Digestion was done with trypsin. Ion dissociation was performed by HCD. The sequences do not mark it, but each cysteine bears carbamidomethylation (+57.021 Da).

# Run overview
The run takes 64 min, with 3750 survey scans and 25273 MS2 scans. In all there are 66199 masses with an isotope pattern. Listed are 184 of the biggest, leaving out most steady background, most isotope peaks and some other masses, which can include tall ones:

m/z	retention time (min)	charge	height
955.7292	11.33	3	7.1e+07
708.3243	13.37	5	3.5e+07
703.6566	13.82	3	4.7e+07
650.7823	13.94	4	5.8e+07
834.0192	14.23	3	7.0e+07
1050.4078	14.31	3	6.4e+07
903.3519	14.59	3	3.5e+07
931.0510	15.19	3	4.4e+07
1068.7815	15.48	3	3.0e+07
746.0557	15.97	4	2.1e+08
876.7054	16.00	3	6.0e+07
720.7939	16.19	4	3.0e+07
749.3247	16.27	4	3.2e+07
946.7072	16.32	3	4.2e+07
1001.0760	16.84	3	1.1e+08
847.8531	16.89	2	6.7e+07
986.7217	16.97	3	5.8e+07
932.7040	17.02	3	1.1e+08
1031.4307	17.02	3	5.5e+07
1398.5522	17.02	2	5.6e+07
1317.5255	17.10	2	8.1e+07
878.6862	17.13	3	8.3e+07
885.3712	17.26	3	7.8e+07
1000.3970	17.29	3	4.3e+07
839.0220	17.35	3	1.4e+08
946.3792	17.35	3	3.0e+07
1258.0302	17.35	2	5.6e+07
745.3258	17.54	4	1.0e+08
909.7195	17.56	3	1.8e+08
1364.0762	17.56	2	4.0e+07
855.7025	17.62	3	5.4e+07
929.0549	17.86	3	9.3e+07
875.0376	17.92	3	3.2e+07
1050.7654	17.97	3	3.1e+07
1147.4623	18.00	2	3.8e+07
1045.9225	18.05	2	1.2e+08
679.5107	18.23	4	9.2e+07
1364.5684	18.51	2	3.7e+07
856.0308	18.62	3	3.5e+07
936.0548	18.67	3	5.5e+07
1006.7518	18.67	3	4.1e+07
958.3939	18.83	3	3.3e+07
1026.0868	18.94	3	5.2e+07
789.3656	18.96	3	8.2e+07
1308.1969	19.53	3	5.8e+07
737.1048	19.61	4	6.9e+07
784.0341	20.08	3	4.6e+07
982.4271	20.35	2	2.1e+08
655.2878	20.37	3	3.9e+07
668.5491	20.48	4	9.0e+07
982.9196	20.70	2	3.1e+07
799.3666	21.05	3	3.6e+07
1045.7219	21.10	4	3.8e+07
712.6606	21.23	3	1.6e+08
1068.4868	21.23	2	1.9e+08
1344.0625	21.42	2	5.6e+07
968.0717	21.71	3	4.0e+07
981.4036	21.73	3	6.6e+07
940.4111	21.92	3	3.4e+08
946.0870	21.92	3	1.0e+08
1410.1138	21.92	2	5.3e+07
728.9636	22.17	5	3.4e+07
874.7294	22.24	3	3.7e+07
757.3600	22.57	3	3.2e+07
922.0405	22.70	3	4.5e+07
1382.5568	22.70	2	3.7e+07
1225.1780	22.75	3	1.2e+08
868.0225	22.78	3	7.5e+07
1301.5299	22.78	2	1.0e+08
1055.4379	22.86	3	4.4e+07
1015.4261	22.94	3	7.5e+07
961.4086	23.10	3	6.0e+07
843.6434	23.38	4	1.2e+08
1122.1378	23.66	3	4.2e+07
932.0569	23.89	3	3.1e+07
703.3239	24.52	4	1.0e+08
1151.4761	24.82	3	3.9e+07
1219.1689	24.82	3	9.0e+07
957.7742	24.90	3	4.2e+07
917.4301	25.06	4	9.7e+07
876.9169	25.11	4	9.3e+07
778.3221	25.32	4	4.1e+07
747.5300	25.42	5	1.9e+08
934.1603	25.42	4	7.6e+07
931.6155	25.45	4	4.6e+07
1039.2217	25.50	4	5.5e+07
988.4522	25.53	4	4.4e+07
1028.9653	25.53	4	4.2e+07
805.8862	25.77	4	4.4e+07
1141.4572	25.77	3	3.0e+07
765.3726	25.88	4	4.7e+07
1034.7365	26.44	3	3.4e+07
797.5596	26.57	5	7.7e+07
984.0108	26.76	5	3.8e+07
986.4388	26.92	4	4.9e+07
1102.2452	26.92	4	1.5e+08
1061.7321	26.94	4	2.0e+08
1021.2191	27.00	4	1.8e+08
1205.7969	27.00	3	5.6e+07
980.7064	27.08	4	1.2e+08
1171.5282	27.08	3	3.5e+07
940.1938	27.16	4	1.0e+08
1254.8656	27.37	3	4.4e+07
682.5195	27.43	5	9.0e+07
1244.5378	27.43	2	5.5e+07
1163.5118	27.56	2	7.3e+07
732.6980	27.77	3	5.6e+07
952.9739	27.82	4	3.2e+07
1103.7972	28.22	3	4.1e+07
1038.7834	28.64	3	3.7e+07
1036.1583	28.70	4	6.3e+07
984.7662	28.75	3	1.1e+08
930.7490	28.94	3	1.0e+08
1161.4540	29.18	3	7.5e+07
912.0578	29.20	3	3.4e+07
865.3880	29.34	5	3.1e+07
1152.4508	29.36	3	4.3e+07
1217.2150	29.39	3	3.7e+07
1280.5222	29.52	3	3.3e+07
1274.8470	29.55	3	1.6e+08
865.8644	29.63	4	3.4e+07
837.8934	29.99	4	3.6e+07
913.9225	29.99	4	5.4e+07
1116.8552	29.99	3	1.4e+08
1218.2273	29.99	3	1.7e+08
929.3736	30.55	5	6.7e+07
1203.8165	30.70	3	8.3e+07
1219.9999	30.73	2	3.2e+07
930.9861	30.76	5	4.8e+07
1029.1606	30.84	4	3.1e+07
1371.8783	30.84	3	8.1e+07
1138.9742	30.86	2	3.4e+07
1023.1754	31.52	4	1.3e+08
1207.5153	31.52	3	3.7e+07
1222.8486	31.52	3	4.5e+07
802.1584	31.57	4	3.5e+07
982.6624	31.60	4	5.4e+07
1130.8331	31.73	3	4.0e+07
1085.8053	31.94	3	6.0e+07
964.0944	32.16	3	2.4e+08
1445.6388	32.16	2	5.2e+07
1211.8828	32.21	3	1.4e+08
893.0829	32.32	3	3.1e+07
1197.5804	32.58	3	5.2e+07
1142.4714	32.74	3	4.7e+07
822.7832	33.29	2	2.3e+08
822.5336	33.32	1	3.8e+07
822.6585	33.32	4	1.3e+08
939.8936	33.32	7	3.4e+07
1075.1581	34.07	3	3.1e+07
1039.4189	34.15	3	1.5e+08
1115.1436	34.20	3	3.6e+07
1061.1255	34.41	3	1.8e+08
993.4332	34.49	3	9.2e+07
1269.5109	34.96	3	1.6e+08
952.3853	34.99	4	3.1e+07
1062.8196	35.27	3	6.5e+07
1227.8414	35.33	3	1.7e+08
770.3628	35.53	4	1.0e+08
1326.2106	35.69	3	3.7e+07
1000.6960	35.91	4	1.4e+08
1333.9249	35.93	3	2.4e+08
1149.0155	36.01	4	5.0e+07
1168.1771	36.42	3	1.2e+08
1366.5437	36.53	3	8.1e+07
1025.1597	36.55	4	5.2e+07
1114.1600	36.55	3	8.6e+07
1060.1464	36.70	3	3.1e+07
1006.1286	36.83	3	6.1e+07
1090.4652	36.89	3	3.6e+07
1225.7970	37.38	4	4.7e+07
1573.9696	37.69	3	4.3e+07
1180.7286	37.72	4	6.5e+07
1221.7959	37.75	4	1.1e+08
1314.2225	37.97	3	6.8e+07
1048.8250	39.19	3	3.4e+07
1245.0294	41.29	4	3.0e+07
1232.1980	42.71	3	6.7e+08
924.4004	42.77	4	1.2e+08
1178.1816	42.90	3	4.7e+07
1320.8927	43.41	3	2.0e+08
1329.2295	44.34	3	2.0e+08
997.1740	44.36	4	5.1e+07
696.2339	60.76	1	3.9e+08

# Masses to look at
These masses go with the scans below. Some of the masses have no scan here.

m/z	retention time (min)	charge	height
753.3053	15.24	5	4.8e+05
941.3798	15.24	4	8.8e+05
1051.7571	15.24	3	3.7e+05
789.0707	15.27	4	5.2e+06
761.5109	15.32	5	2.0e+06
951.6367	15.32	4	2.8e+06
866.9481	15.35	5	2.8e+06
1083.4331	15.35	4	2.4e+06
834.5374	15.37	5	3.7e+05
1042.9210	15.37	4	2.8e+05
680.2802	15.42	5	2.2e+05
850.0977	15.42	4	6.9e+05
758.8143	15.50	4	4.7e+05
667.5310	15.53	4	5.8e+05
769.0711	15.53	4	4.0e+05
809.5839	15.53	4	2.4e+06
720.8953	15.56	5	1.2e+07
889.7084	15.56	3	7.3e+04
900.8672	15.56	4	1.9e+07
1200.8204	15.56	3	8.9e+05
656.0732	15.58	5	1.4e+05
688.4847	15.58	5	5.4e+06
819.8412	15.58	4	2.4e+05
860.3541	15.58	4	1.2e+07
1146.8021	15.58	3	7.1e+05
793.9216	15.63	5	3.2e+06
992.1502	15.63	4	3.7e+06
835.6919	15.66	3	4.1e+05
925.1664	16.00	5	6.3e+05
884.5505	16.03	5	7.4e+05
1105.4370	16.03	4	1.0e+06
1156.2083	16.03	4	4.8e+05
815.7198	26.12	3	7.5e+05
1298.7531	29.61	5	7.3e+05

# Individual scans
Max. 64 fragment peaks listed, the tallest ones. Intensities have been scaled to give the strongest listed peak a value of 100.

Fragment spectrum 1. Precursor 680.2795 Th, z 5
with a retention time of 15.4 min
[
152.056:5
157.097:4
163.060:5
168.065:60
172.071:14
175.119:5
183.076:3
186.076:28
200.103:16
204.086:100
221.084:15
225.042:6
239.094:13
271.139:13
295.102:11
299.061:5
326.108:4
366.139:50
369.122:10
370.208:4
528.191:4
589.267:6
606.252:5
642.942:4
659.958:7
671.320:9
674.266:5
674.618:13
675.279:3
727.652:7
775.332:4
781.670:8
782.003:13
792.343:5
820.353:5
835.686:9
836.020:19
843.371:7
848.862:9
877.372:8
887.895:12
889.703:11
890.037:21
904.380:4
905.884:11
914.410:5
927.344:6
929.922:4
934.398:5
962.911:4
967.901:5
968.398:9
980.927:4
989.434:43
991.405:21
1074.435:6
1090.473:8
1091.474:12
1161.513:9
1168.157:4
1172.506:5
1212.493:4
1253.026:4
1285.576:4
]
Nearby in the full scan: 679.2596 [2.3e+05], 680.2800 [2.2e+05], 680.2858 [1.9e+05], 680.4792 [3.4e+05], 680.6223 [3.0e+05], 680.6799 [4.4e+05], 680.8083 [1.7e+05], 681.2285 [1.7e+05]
What each peak is: -
Rank 1: unidentified

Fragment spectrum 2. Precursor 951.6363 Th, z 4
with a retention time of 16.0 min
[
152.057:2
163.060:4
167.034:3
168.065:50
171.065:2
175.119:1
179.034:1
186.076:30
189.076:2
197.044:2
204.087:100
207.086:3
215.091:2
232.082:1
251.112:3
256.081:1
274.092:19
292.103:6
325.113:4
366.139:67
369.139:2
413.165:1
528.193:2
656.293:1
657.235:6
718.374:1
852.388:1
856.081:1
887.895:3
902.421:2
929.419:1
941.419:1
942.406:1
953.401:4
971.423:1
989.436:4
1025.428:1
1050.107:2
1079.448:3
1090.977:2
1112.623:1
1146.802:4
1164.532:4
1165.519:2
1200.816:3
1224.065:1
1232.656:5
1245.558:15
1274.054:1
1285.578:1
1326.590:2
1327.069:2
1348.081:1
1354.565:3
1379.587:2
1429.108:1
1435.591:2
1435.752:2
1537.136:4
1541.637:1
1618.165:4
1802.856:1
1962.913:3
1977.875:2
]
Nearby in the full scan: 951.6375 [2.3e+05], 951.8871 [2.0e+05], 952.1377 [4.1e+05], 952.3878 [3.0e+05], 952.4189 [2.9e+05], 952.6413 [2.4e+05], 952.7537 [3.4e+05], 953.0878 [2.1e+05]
What each peak is: 175.119: y1+ | 656.293: y5+ | 1285.578: y11+ | 168.065: oxonium HexNAc-2H2O | 186.076: oxonium HexNAc-H2O | 204.087: oxonium HexNAc | 366.139: oxonium HexHexNAc | 528.193: oxonium Hex2HexNAc | 887.895: Y0++ | 989.436: Y1++ | 1090.977: Y2++ | 1977.875: Y1+
Rank 1: NHTHGACLVECPSHR with an N-glycan of about 2029 Da, composition not settled
Probability: 0.90

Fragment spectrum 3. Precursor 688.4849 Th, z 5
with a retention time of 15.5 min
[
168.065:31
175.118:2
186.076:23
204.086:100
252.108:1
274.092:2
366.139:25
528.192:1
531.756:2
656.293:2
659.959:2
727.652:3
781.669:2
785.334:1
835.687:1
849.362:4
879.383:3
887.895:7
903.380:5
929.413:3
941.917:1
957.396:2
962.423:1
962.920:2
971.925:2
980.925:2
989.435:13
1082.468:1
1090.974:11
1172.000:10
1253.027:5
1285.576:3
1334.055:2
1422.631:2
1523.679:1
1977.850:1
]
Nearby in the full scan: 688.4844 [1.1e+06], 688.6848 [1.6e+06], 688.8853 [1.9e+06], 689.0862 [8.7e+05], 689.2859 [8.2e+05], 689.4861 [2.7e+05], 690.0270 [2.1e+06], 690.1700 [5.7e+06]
What each peak is: 175.118: y1+ | 656.293: y5+ | 785.334: y6+ | 1285.576: y11+ | 1422.631: y12+ | 1523.679: y13+ | 252.108: b2+ | 168.065: oxonium HexNAc-2H2O | 186.076: oxonium HexNAc-H2O | 204.086: oxonium HexNAc | 366.139: oxonium HexHexNAc | 528.192: oxonium Hex2HexNAc | 659.959: Y1+++ | 727.652: Y2+++ | 781.669: Y3+++ | 835.687: Y4+++ | 887.895: Y0++ | 989.435: Y1++ | 1090.974: Y2++ | 1172.000: Y3++ | 1253.027: Y4++ | 1334.055: Y5++ | 1977.850: Y1+
Rank 1: N(HexNAc5Hex4)HTHGACLVECPSHR
Probability: 0.90

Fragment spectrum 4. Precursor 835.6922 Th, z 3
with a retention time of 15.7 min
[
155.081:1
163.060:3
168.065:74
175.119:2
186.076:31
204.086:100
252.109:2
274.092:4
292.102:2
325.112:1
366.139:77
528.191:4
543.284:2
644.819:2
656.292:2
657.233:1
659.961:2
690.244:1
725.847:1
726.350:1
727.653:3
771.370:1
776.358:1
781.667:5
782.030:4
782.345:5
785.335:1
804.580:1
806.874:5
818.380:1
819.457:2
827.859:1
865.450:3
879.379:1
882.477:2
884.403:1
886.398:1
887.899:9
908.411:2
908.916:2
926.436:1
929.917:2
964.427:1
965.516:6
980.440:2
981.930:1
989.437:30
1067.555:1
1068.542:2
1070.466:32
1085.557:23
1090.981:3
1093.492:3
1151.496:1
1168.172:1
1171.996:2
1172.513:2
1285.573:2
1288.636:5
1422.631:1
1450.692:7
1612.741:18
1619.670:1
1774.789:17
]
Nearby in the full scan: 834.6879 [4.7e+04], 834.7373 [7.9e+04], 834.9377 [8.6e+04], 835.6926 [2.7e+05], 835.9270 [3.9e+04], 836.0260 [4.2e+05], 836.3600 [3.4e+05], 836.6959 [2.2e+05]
What each peak is: 175.119: y1+ | 656.292: y5+ | 785.335: y6+ | 884.403: y7+ | 1285.573: y11+ | 1422.631: y12+ | 252.109: b2+ | 168.065: oxonium HexNAc-2H2O | 186.076: oxonium HexNAc-H2O | 204.086: oxonium HexNAc | 366.139: oxonium HexHexNAc | 528.191: oxonium Hex2HexNAc | 659.961: Y1+++ | 727.653: Y2+++ | 781.667: Y3+++ | 887.899: Y0++ | 989.437: Y1++ | 1090.981: Y2++ | 1171.996: Y3++ | 1774.789: Y0+
Rank 1: NHTHGACLVECPSHR carrying about 730 Da of N-glycan of unsettled composition
Probability: 0.90

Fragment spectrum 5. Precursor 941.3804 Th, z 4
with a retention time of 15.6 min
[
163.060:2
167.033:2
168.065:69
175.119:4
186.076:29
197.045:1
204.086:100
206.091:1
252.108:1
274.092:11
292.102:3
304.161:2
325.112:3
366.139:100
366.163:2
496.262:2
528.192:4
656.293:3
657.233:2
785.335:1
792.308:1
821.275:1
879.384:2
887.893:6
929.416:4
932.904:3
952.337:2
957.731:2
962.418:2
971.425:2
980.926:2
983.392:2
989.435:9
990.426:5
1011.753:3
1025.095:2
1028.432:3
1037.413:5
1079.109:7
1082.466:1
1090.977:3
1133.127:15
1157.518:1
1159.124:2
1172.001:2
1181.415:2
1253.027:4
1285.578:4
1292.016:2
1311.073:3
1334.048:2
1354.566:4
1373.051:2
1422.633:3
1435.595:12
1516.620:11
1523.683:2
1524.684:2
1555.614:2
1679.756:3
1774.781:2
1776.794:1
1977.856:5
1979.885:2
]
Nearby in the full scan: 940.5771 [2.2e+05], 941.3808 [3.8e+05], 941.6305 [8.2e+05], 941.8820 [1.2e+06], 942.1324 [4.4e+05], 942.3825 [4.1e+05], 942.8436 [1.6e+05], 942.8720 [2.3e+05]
What each peak is: 175.119: y1+ | 496.262: y4+ | 656.293: y5+ | 785.335: y6+ | 1157.518: y9+ | 1285.578: y11+ | 1422.633: y12+ | 1523.683: y13+ | 252.108: b2+ | 168.065: oxonium HexNAc-2H2O | 186.076: oxonium HexNAc-H2O | 204.086: oxonium HexNAc | 366.139: oxonium HexHexNAc | 528.192: oxonium Hex2HexNAc | 887.893: Y0++ | 989.435: Y1++ | 1090.977: Y2++ | 1172.001: Y3++ | 1253.027: Y4++ | 1334.048: Y5++ | 1774.781: Y0+ | 1977.856: Y1+ | 1524.684: y13+ iso1
Rank 1: NHTHGACLVECPSHR with an N-glycan of about 1988 Da, composition not settled
Probability: 0.90

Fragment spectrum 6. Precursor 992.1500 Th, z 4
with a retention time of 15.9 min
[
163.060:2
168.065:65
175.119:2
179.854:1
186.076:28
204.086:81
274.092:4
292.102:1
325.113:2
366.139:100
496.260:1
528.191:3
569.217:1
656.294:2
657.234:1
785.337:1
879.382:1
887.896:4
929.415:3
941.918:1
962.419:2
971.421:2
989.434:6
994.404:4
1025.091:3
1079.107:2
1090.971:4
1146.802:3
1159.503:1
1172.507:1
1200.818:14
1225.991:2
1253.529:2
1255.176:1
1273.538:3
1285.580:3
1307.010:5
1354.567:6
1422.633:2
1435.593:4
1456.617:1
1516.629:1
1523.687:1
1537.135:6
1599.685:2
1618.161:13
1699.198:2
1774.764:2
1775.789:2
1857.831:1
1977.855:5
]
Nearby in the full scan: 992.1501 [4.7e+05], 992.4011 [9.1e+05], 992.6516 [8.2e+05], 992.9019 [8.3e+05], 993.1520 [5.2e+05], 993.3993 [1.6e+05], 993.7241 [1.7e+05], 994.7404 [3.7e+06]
What each peak is: 175.119: y1+ | 496.260: y4+ | 656.294: y5+ | 785.337: y6+ | 1285.580: y11+ | 1422.633: y12+ | 1523.687: y13+ | 168.065: oxonium HexNAc-2H2O | 186.076: oxonium HexNAc-H2O | 204.086: oxonium HexNAc | 366.139: oxonium HexHexNAc | 528.191: oxonium Hex2HexNAc | 887.896: Y0++ | 989.434: Y1++ | 1090.971: Y2++ | 1977.855: Y1+
Rank 1: NHTHGACLVECPSHR, glycosylated (about 2191 Da of glycan, composition uncertain)
Probability: 0.90

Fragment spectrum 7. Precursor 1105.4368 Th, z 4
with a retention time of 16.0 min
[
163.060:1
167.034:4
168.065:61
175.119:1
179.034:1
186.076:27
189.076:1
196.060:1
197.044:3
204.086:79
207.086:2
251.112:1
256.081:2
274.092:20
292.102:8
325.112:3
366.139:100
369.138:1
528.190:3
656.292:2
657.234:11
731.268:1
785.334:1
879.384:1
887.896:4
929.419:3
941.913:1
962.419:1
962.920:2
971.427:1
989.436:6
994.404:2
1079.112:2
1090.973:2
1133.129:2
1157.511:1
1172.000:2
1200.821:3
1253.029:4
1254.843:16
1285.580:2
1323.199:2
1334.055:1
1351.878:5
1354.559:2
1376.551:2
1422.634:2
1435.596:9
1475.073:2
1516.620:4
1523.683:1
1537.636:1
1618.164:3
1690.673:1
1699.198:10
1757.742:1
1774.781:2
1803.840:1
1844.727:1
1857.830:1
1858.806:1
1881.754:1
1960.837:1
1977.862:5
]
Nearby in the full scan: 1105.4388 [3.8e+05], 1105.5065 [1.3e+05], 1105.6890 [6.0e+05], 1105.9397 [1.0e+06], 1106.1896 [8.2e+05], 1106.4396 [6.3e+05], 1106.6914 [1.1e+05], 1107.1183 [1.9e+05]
What each peak is: 175.119: y1+ | 656.292: y5+ | 785.334: y6+ | 1157.511: y9+ | 1285.580: y11+ | 1422.634: y12+ | 1523.683: y13+ | 168.065: oxonium HexNAc-2H2O | 186.076: oxonium HexNAc-H2O | 204.086: oxonium HexNAc | 274.092: oxonium NeuAc-H2O | 292.102: oxonium NeuAc | 366.139: oxonium HexHexNAc | 528.190: oxonium Hex2HexNAc | 657.234: oxonium HexHexNAcNeuAc | 887.896: Y0++ | 989.436: Y1++ | 1090.973: Y2++ | 1172.000: Y3++ | 1253.029: Y4++ | 1334.055: Y5++ | 1774.781: Y0+ | 1977.862: Y1+
Rank 1: N(HexNAc6Hex7NeuAc1)HTHGACLVECPSHR
Probability: 0.90

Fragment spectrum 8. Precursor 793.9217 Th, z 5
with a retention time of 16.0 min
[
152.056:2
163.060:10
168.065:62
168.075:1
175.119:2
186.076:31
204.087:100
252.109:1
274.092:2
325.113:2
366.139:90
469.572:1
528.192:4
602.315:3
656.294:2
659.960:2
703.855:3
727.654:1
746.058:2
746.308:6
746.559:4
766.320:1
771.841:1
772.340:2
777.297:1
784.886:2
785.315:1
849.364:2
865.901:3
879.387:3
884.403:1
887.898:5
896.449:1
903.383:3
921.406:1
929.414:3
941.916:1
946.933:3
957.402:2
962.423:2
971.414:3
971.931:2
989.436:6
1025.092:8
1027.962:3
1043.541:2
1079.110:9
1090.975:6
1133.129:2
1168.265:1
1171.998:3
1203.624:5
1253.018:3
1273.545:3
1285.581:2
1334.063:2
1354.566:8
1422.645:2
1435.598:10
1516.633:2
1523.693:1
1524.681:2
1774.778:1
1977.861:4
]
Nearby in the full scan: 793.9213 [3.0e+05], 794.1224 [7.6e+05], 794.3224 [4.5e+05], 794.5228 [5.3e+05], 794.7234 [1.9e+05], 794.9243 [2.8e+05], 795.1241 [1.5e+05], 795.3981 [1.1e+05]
What each peak is: 175.119: y1+ | 656.294: y5+ | 884.403: y7+ | 1285.581: y11+ | 1422.645: y12+ | 1523.693: y13+ | 252.109: b2+ | 168.075: b3-H2O++ | 168.065: oxonium HexNAc-2H2O | 186.076: oxonium HexNAc-H2O | 204.087: oxonium HexNAc | 366.139: oxonium HexHexNAc | 528.192: oxonium Hex2HexNAc | 659.960: Y1+++ | 727.654: Y2+++ | 887.898: Y0++ | 989.436: Y1++ | 1090.975: Y2++ | 1171.998: Y3++ | 1253.018: Y4++ | 1334.063: Y5++ | 1774.778: Y0+ | 1977.861: Y1+
Rank 1: N(HexNAc6Hex6)HTHGACLVECPSHR
Probability: 0.90

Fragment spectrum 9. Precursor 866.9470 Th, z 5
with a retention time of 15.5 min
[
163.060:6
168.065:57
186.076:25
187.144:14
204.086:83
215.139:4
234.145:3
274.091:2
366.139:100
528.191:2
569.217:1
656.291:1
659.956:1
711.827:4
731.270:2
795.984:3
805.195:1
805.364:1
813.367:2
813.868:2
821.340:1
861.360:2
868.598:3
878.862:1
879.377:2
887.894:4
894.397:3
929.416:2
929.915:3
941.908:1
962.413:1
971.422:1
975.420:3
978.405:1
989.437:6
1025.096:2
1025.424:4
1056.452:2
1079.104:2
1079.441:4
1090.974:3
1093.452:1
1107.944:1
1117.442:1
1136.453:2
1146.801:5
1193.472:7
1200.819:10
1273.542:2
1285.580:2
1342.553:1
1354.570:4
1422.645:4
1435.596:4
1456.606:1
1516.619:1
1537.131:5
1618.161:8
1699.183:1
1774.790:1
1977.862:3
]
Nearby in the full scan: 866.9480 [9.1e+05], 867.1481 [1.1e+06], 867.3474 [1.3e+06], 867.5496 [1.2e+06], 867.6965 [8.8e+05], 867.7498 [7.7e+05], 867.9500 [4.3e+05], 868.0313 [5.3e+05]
What each peak is: 656.291: y5+ | 1285.580: y11+ | 1422.645: y12+ | 711.827: y12++ | 168.065: oxonium HexNAc-2H2O | 186.076: oxonium HexNAc-H2O | 204.086: oxonium HexNAc | 366.139: oxonium HexHexNAc | 528.191: oxonium Hex2HexNAc | 659.956: Y1+++ | 887.894: Y0++ | 989.437: Y1++ | 1090.974: Y2++ | 1774.790: Y0+ | 1977.862: Y1+
Rank 1: N(HexNAc7Hex7)HTHGACLVECPSHR
Probability: 0.90

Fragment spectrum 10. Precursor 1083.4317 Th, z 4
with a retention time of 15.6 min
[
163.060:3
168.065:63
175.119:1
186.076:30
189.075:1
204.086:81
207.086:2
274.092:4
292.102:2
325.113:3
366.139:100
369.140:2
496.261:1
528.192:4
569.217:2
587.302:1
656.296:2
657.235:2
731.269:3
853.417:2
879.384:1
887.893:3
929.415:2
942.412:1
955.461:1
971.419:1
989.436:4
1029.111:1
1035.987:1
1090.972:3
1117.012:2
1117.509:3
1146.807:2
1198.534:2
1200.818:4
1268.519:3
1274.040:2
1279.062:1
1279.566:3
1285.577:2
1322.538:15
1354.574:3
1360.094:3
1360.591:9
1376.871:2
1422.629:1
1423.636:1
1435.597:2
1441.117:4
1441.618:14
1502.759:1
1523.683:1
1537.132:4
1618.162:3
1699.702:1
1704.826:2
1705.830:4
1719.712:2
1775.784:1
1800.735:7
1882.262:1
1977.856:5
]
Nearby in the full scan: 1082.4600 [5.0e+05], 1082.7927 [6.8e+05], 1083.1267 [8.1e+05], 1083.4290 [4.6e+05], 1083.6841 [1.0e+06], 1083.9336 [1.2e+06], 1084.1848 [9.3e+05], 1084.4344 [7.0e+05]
What each peak is: 175.119: y1+ | 496.261: y4+ | 656.296: y5+ | 1285.577: y11+ | 1422.629: y12+ | 1523.683: y13+ | 168.065: oxonium HexNAc-2H2O | 186.076: oxonium HexNAc-H2O | 204.086: oxonium HexNAc | 366.139: oxonium HexHexNAc | 528.192: oxonium Hex2HexNAc | 887.893: Y0++ | 989.436: Y1++ | 1090.972: Y2++ | 1977.856: Y1+ | 1423.636: y12+ iso1
Rank 1: NHTHGACLVECPSHR, glycosylated (about 2556 Da of glycan, composition uncertain)
Probability: 0.90

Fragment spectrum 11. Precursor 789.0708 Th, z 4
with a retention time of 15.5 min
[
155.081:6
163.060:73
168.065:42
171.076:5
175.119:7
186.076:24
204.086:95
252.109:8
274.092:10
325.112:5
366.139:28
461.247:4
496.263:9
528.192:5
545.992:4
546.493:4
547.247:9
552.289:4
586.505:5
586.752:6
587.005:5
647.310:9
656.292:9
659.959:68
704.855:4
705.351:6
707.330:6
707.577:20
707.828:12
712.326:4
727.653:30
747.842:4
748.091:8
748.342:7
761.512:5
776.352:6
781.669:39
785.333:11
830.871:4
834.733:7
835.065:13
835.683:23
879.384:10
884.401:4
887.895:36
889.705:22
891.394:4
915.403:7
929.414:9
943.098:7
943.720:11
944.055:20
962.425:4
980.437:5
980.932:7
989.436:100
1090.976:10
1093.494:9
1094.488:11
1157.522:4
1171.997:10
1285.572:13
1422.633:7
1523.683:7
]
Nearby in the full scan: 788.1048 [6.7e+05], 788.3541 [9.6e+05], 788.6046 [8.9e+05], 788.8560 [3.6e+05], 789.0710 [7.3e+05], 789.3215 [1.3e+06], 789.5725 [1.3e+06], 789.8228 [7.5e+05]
What each peak is: 175.119: y1+ | 496.263: y4+ | 656.292: y5+ | 785.333: y6+ | 884.401: y7+ | 1157.522: y9+ | 1285.572: y11+ | 1422.633: y12+ | 1523.683: y13+ | 830.871: y14++ | 252.109: b2+ | 891.394: b8+ | 168.065: oxonium HexNAc-2H2O | 186.076: oxonium HexNAc-H2O | 204.086: oxonium HexNAc | 366.139: oxonium HexHexNAc | 528.192: oxonium Hex2HexNAc | 545.992: Y2++++ | 586.505: Y3++++ | 659.959: Y1+++ | 727.653: Y2+++ | 781.669: Y3+++ | 835.683: Y4+++ | 887.895: Y0++ | 889.705: Y5+++ | 989.436: Y1++ | 1090.976: Y2++ | 1171.997: Y3++ | 586.752: Y3++++ iso1 | 587.005: Y3++++ iso2
Rank 1: NHTHGACLVECPSHR, glycosylated (about 1378 Da of glycan, composition uncertain)
Probability: 0.90

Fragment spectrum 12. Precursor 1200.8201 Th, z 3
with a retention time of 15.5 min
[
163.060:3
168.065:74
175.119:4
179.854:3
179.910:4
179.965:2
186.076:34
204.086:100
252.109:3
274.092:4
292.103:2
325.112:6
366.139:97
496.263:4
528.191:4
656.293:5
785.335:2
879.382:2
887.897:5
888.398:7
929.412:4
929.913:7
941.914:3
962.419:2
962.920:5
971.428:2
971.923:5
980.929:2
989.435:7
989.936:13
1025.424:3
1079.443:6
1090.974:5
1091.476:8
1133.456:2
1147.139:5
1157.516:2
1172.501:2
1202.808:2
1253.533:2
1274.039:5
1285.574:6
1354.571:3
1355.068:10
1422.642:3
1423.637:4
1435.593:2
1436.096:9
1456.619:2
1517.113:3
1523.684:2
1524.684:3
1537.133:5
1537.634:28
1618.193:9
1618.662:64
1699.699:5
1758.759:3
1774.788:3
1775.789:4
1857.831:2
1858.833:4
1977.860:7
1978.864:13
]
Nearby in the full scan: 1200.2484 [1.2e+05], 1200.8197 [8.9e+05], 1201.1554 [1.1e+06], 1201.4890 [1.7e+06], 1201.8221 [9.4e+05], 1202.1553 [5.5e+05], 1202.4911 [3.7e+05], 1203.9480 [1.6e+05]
What each peak is: 175.119: y1+ | 496.263: y4+ | 656.293: y5+ | 785.335: y6+ | 1157.516: y9+ | 1285.574: y11+ | 1422.642: y12+ | 1523.684: y13+ | 252.109: b2+ | 168.065: oxonium HexNAc-2H2O | 186.076: oxonium HexNAc-H2O | 204.086: oxonium HexNAc | 366.139: oxonium HexHexNAc | 528.191: oxonium Hex2HexNAc | 887.897: Y0++ | 989.435: Y1++ | 1090.974: Y2++ | 1774.788: Y0+ | 1977.860: Y1+ | 888.398: Y0++ iso1 | 989.936: Y1++ iso1 | 1091.476: Y2++ iso1 | 1423.637: y12+ iso1 | 1524.684: y13+ iso1 | 1775.789: Y0+ iso1 | 1978.864: Y1+ iso1
Rank 1: NHTHGACLVECPSHR, glycosylated (about 1826 Da of glycan, composition uncertain)
Probability: 0.90

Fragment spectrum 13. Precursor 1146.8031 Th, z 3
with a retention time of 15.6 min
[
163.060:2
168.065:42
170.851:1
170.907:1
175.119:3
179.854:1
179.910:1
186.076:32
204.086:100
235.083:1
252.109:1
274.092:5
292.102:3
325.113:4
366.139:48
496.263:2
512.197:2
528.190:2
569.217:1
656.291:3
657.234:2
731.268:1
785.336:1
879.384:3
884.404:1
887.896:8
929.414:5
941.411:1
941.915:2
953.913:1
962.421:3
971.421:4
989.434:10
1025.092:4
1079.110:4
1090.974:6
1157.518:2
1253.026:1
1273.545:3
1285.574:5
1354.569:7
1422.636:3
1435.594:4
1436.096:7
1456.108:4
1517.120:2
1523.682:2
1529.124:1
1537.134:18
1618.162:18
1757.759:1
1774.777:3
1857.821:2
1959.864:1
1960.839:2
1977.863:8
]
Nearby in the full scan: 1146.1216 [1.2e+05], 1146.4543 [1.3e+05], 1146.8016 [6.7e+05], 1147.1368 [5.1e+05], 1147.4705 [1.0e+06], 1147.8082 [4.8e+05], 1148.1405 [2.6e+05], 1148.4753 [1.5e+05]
What each peak is: 175.119: y1+ | 496.263: y4+ | 656.291: y5+ | 785.336: y6+ | 884.404: y7+ | 1157.518: y9+ | 1285.574: y11+ | 1422.636: y12+ | 1523.682: y13+ | 252.109: b2+ | 235.083: b2-NH3+ | 168.065: oxonium HexNAc-2H2O | 186.076: oxonium HexNAc-H2O | 204.086: oxonium HexNAc | 366.139: oxonium HexHexNAc | 528.190: oxonium Hex2HexNAc | 887.896: Y0++ | 989.434: Y1++ | 1090.974: Y2++ | 1253.026: Y4++ | 1774.777: Y0+ | 1977.863: Y1+
Rank 1: NHTHGACLVECPSHR carrying about 1664 Da of N-glycan of unsettled composition
Probability: 0.90

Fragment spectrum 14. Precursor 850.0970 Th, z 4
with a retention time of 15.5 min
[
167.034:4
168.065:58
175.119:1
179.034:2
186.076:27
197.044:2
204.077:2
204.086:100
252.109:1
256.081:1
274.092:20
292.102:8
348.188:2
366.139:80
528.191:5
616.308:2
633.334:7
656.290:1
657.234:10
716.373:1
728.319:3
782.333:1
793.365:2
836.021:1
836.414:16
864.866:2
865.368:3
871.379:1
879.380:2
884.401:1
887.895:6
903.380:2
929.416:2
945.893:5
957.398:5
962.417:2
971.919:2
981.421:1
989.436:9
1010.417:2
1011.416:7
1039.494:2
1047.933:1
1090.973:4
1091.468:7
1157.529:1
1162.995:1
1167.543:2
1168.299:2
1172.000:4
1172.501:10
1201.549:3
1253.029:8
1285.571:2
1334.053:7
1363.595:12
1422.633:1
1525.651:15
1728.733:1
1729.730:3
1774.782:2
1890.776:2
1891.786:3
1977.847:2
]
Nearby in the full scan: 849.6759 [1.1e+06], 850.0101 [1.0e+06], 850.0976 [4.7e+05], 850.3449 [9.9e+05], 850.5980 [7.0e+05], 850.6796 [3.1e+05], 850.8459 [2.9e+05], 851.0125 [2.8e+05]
What each peak is: 175.119: y1+ | 656.290: y5+ | 884.401: y7+ | 1157.529: y9+ | 1285.571: y11+ | 1422.633: y12+ | 252.109: b2+ | 168.065: oxonium HexNAc-2H2O | 186.076: oxonium HexNAc-H2O | 204.086: oxonium HexNAc | 366.139: oxonium HexHexNAc | 528.191: oxonium Hex2HexNAc | 887.895: Y0++ | 989.436: Y1++ | 1090.973: Y2++ | 1172.000: Y3++ | 1253.029: Y4++ | 1334.053: Y5++ | 1774.782: Y0+ | 1977.847: Y1+ | 1091.468: Y2++ iso1 | 1172.501: Y3++ iso1
Rank 1: NHTHGACLVECPSHR plus an N-glycan near 1623 Da; its composition is open
Probability: 0.90

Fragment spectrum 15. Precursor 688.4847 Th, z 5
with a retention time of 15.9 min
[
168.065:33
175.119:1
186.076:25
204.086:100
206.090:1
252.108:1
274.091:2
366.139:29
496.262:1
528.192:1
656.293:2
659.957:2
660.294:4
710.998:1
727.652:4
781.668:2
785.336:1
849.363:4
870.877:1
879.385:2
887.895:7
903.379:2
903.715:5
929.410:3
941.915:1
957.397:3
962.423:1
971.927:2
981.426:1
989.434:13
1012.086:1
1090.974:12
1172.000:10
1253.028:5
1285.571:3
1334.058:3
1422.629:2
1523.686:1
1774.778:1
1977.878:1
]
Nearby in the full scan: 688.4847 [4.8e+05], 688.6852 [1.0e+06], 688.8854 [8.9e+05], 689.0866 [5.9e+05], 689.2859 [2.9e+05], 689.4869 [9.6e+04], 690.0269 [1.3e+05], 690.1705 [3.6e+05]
What each peak is: 175.119: y1+ | 496.262: y4+ | 656.293: y5+ | 785.336: y6+ | 1285.571: y11+ | 1422.629: y12+ | 1523.686: y13+ | 252.108: b2+ | 168.065: oxonium HexNAc-2H2O | 186.076: oxonium HexNAc-H2O | 204.086: oxonium HexNAc | 366.139: oxonium HexHexNAc | 528.192: oxonium Hex2HexNAc | 659.957: Y1+++ | 727.652: Y2+++ | 781.668: Y3+++ | 887.895: Y0++ | 989.434: Y1++ | 1090.974: Y2++ | 1172.000: Y3++ | 1253.028: Y4++ | 1334.058: Y5++ | 1774.778: Y0+ | 1977.878: Y1+ | 660.294: Y1+++ iso1
Rank 1: N(HexNAc5Hex4)HTHGACLVECPSHR
Probability: 0.90

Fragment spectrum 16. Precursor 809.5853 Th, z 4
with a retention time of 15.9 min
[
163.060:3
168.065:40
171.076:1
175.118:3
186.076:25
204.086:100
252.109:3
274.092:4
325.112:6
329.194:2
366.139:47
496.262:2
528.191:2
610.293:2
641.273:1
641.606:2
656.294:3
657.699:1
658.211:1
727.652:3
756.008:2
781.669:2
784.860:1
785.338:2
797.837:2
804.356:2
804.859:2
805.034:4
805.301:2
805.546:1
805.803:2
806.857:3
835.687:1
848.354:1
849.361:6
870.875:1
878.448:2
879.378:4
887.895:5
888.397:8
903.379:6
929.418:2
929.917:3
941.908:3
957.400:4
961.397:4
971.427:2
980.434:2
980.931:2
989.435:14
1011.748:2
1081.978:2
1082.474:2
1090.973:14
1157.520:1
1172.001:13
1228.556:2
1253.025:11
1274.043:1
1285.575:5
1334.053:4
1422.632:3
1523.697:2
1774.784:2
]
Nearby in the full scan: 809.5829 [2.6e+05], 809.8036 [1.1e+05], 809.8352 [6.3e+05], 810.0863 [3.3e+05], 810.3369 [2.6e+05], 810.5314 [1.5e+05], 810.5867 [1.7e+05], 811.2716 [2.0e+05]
What each peak is: 175.118: y1+ | 496.262: y4+ | 656.294: y5+ | 785.338: y6+ | 1157.520: y9+ | 1228.556: y10+ | 1285.575: y11+ | 1422.632: y12+ | 1523.697: y13+ | 252.109: b2+ | 168.065: oxonium HexNAc-2H2O | 186.076: oxonium HexNAc-H2O | 204.086: oxonium HexNAc | 366.139: oxonium HexHexNAc | 528.191: oxonium Hex2HexNAc | 727.652: Y2+++ | 781.669: Y3+++ | 835.687: Y4+++ | 887.895: Y0++ | 989.435: Y1++ | 1090.973: Y2++ | 1172.001: Y3++ | 1253.025: Y4++ | 1334.053: Y5++ | 1774.784: Y0+ | 888.397: Y0++ iso1
Rank 1: NHTHGACLVECPSHR carrying about 1461 Da of N-glycan of unsettled composition
Probability: 0.90

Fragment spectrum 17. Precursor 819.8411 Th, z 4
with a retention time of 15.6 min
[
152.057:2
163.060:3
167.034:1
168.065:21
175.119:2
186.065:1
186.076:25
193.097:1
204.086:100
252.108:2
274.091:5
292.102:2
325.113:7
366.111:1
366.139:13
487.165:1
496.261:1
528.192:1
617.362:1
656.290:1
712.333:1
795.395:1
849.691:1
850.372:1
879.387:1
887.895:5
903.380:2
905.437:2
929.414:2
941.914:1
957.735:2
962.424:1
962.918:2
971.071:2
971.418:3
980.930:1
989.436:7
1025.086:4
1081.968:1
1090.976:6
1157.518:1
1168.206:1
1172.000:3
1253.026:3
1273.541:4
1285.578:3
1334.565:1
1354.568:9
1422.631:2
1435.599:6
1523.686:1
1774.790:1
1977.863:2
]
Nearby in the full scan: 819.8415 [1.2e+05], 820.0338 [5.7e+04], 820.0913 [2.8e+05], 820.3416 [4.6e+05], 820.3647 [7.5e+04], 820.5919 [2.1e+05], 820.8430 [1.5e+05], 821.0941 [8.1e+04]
What each peak is: 175.119: y1+ | 496.261: y4+ | 656.290: y5+ | 1157.518: y9+ | 1285.578: y11+ | 1422.631: y12+ | 1523.686: y13+ | 252.108: b2+ | 168.065: oxonium HexNAc-2H2O | 186.076: oxonium HexNAc-H2O | 204.086: oxonium HexNAc | 366.139: oxonium HexHexNAc | 528.192: oxonium Hex2HexNAc | 887.895: Y0++ | 989.436: Y1++ | 1090.976: Y2++ | 1172.000: Y3++ | 1253.026: Y4++ | 1774.790: Y0+ | 1977.863: Y1+
Rank 1: NHTHGACLVECPSHR carrying about 1502 Da of N-glycan of unsettled composition
Probability: 0.90

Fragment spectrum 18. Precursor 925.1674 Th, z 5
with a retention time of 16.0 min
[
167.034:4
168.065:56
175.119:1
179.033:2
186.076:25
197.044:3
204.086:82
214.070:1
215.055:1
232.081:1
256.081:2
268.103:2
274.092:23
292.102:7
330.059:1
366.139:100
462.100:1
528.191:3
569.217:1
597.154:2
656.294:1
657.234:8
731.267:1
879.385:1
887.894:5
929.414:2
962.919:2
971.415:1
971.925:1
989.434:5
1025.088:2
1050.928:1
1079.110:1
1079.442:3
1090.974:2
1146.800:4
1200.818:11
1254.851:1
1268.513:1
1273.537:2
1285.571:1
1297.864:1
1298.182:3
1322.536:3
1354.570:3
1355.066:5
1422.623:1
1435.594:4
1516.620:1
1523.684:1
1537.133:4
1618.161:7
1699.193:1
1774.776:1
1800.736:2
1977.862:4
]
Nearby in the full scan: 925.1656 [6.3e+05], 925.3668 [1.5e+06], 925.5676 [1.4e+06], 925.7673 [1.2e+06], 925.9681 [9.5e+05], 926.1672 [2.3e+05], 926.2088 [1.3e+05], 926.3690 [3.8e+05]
What each peak is: 175.119: y1+ | 656.294: y5+ | 1285.571: y11+ | 1422.623: y12+ | 1523.684: y13+ | 168.065: oxonium HexNAc-2H2O | 186.076: oxonium HexNAc-H2O | 204.086: oxonium HexNAc | 274.092: oxonium NeuAc-H2O | 292.102: oxonium NeuAc | 366.139: oxonium HexHexNAc | 528.191: oxonium Hex2HexNAc | 657.234: oxonium HexHexNAcNeuAc | 887.894: Y0++ | 989.434: Y1++ | 1090.974: Y2++ | 1774.776: Y0+ | 1977.862: Y1+
Rank 1: N(HexNAc7Hex7NeuAc1)HTHGACLVECPSHR
Probability: 0.90

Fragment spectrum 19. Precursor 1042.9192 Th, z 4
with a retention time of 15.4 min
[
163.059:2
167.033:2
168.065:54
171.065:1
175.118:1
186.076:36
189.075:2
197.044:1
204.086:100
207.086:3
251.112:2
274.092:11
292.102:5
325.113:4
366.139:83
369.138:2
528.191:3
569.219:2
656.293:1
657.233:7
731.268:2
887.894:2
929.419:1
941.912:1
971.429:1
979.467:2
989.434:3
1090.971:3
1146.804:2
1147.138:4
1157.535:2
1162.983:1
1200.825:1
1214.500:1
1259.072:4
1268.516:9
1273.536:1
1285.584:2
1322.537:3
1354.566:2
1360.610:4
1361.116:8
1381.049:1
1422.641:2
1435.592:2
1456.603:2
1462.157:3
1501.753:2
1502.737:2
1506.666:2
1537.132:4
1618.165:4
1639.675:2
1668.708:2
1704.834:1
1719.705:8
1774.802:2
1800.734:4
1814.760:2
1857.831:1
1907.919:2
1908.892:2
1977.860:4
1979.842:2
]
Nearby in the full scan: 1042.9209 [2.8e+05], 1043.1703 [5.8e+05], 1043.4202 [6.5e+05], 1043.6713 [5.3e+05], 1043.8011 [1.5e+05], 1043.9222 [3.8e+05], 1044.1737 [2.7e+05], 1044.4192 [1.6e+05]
What each peak is: 175.118: y1+ | 656.293: y5+ | 1157.535: y9+ | 1285.584: y11+ | 1422.641: y12+ | 979.467: y8-H2O+ | 1506.666: y13-NH3+ | 168.065: oxonium HexNAc-2H2O | 186.076: oxonium HexNAc-H2O | 204.086: oxonium HexNAc | 366.139: oxonium HexHexNAc | 528.191: oxonium Hex2HexNAc | 887.894: Y0++ | 989.434: Y1++ | 1090.971: Y2++ | 1774.802: Y0+ | 1977.860: Y1+
Rank 1: NHTHGACLVECPSHR, glycosylated (about 2394 Da of glycan, composition uncertain)
Probability: 0.90

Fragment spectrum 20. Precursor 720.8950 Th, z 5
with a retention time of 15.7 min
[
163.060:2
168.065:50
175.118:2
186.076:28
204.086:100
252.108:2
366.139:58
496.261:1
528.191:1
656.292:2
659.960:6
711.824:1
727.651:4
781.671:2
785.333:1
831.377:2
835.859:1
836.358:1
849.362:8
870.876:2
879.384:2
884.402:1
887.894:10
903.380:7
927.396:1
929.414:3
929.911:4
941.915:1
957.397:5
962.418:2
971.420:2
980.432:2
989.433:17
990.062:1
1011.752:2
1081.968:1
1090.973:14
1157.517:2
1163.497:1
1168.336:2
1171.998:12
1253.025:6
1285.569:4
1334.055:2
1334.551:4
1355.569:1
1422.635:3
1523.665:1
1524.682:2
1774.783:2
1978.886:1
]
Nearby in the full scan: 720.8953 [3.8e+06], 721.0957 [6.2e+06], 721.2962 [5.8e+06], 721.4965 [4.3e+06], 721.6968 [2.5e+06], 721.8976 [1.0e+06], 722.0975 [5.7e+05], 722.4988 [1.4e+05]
What each peak is: 175.118: y1+ | 496.261: y4+ | 656.292: y5+ | 785.333: y6+ | 884.402: y7+ | 1157.517: y9+ | 1285.569: y11+ | 1422.635: y12+ | 711.824: y12++ | 252.108: b2+ | 168.065: oxonium HexNAc-2H2O | 186.076: oxonium HexNAc-H2O | 204.086: oxonium HexNAc | 366.139: oxonium HexHexNAc | 528.191: oxonium Hex2HexNAc | 659.960: Y1+++ | 727.651: Y2+++ | 781.671: Y3+++ | 887.894: Y0++ | 989.433: Y1++ | 1090.973: Y2++ | 1171.998: Y3++ | 1253.025: Y4++ | 1334.055: Y5++ | 1774.783: Y0+ | 1334.551: Y5++ iso1
Rank 1: N(HexNAc5Hex5)HTHGACLVECPSHR
Probability: 0.90

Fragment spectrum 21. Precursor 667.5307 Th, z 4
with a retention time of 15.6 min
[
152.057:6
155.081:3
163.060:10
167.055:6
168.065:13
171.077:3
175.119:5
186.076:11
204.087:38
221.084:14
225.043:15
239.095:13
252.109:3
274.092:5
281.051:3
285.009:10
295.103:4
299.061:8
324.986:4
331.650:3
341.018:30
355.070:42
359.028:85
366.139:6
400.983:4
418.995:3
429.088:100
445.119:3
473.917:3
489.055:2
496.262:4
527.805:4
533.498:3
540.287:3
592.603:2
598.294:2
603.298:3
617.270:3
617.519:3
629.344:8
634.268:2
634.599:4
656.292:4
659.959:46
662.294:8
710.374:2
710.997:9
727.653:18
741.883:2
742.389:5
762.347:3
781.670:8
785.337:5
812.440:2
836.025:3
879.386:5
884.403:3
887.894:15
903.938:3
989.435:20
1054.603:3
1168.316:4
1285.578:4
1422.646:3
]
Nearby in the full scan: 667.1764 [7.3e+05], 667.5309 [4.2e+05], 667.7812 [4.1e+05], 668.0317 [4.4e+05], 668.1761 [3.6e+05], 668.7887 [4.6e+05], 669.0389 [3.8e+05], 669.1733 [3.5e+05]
What each peak is: 175.119: y1+ | 496.262: y4+ | 656.292: y5+ | 785.337: y6+ | 884.403: y7+ | 1285.578: y11+ | 1422.646: y12+ | 762.347: y13++ | 252.109: b2+ | 168.065: oxonium HexNAc-2H2O | 186.076: oxonium HexNAc-H2O | 204.087: oxonium HexNAc | 366.139: oxonium HexHexNAc | 659.959: Y1+++ | 727.653: Y2+++ | 781.670: Y3+++ | 887.894: Y0++ | 989.435: Y1++
Rank 1: N(HexNAc2Hex3)HTHGACLVECPSHR
Probability: 0.90

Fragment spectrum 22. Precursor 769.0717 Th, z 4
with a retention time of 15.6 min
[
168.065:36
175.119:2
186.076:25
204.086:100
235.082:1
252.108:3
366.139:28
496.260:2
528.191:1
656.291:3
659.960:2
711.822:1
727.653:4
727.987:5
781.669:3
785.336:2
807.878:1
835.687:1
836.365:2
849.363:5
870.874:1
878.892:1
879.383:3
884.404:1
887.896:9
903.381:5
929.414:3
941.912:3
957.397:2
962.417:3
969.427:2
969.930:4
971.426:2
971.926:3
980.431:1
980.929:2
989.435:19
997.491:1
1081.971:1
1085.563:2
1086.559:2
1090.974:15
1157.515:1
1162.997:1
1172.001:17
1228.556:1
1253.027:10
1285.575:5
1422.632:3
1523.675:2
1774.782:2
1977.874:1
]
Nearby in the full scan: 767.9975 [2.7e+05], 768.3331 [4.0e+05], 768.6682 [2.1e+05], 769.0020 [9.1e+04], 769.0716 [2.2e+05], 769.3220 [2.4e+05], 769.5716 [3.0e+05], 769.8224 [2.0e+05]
What each peak is: 175.119: y1+ | 496.260: y4+ | 656.291: y5+ | 785.336: y6+ | 884.404: y7+ | 997.491: y8+ | 1157.515: y9+ | 1228.556: y10+ | 1285.575: y11+ | 1422.632: y12+ | 711.822: y12++ | 1523.675: y13+ | 252.108: b2+ | 235.082: b2-NH3+ | 168.065: oxonium HexNAc-2H2O | 186.076: oxonium HexNAc-H2O | 204.086: oxonium HexNAc | 366.139: oxonium HexHexNAc | 528.191: oxonium Hex2HexNAc | 659.960: Y1+++ | 727.653: Y2+++ | 781.669: Y3+++ | 835.687: Y4+++ | 887.896: Y0++ | 989.435: Y1++ | 1090.974: Y2++ | 1172.001: Y3++ | 1253.027: Y4++ | 1774.782: Y0+ | 1977.874: Y1+ | 727.987: Y2+++ iso1
Rank 1: N(HexNAc4Hex3)HTHGACLVECPSHR
Probability: 0.90

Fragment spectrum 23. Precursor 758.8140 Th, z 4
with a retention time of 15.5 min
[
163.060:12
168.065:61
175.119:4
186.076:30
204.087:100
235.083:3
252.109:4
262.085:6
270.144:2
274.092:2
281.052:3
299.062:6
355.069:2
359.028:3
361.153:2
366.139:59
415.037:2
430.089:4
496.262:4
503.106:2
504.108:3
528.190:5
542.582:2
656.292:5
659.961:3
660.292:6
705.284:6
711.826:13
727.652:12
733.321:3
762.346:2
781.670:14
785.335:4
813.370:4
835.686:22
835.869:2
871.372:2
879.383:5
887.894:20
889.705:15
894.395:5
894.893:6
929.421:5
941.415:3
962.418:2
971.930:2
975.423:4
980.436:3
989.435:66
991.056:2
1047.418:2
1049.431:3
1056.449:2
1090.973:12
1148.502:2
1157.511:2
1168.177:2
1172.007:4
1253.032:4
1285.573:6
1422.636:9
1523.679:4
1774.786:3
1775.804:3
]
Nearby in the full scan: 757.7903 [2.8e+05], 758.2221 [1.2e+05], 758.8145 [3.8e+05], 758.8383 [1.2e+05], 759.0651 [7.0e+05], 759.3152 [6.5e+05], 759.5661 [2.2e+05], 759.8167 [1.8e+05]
What each peak is: 175.119: y1+ | 496.262: y4+ | 656.292: y5+ | 785.335: y6+ | 1157.511: y9+ | 1285.573: y11+ | 1422.636: y12+ | 711.826: y12++ | 1523.679: y13+ | 762.346: y13++ | 252.109: b2+ | 235.083: b2-NH3+ | 168.065: oxonium HexNAc-2H2O | 186.076: oxonium HexNAc-H2O | 204.087: oxonium HexNAc | 366.139: oxonium HexHexNAc | 528.190: oxonium Hex2HexNAc | 659.961: Y1+++ | 727.652: Y2+++ | 781.670: Y3+++ | 835.686: Y4+++ | 887.894: Y0++ | 889.705: Y5+++ | 989.435: Y1++ | 1090.973: Y2++ | 1172.007: Y3++ | 1253.032: Y4++ | 1774.786: Y0+ | 660.292: Y1+++ iso1 | 1775.804: Y0+ iso1
Rank 1: N(HexNAc3Hex4)HTHGACLVECPSHR
Probability: 0.90

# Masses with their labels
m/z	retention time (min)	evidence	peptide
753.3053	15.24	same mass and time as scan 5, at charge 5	NHTHGACLVECPSHR carrying about 1988 Da of N-glycan of unsettled composition
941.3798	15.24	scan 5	NHTHGACLVECPSHR with an N-glycan of about 1988 Da, composition not settled
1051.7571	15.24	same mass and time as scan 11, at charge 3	NHTHGACLVECPSHR plus an N-glycan near 1378 Da; its composition is open
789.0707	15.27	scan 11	NHTHGACLVECPSHR carrying about 1378 Da of N-glycan of unsettled composition
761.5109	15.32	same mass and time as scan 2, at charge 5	NHTHGACLVECPSHR carrying about 2029 Da of N-glycan of unsettled composition
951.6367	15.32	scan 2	NHTHGACLVECPSHR plus an N-glycan near 2029 Da; its composition is open
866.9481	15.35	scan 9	N(HexNAc7Hex7)HTHGACLVECPSHR
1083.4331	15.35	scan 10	NHTHGACLVECPSHR plus an N-glycan near 2556 Da; its composition is open
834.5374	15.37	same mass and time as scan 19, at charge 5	NHTHGACLVECPSHR with an N-glycan of about 2394 Da, composition not settled
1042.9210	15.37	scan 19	NHTHGACLVECPSHR, glycosylated (about 2394 Da of glycan, composition uncertain)
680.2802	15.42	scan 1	unassigned
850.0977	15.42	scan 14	NHTHGACLVECPSHR plus an N-glycan near 1623 Da; its composition is open
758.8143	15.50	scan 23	N(HexNAc3Hex4)HTHGACLVECPSHR
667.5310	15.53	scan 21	N(HexNAc2Hex3)HTHGACLVECPSHR
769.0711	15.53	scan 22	N(HexNAc4Hex3)HTHGACLVECPSHR
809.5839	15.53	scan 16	NHTHGACLVECPSHR carrying about 1461 Da of N-glycan of unsettled composition
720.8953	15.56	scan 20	N(HexNAc5Hex5)HTHGACLVECPSHR
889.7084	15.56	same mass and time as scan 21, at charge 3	N(HexNAc2Hex3)HTHGACLVECPSHR
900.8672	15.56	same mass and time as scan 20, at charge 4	N(HexNAc5Hex5)HTHGACLVECPSHR
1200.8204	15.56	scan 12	NHTHGACLVECPSHR plus an N-glycan near 1826 Da; its composition is open
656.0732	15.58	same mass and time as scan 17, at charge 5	NHTHGACLVECPSHR with an N-glycan of about 1502 Da, composition not settled
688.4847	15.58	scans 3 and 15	N(HexNAc5Hex4)HTHGACLVECPSHR
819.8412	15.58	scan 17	NHTHGACLVECPSHR plus an N-glycan near 1502 Da; its composition is open
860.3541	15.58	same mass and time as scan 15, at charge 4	N(HexNAc5Hex4)HTHGACLVECPSHR
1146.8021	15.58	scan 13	NHTHGACLVECPSHR, glycosylated (about 1664 Da of glycan, composition uncertain)
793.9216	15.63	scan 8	N(HexNAc6Hex6)HTHGACLVECPSHR
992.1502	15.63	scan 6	NHTHGACLVECPSHR plus an N-glycan near 2191 Da; its composition is open
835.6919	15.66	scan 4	NHTHGACLVECPSHR with an N-glycan of about 730 Da, composition not settled
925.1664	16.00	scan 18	N(HexNAc7Hex7NeuAc1)HTHGACLVECPSHR
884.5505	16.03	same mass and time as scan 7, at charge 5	N(HexNAc6Hex7NeuAc1)HTHGACLVECPSHR
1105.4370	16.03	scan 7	N(HexNAc6Hex7NeuAc1)HTHGACLVECPSHR
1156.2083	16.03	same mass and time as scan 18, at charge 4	N(HexNAc7Hex7NeuAc1)HTHGACLVECPSHR
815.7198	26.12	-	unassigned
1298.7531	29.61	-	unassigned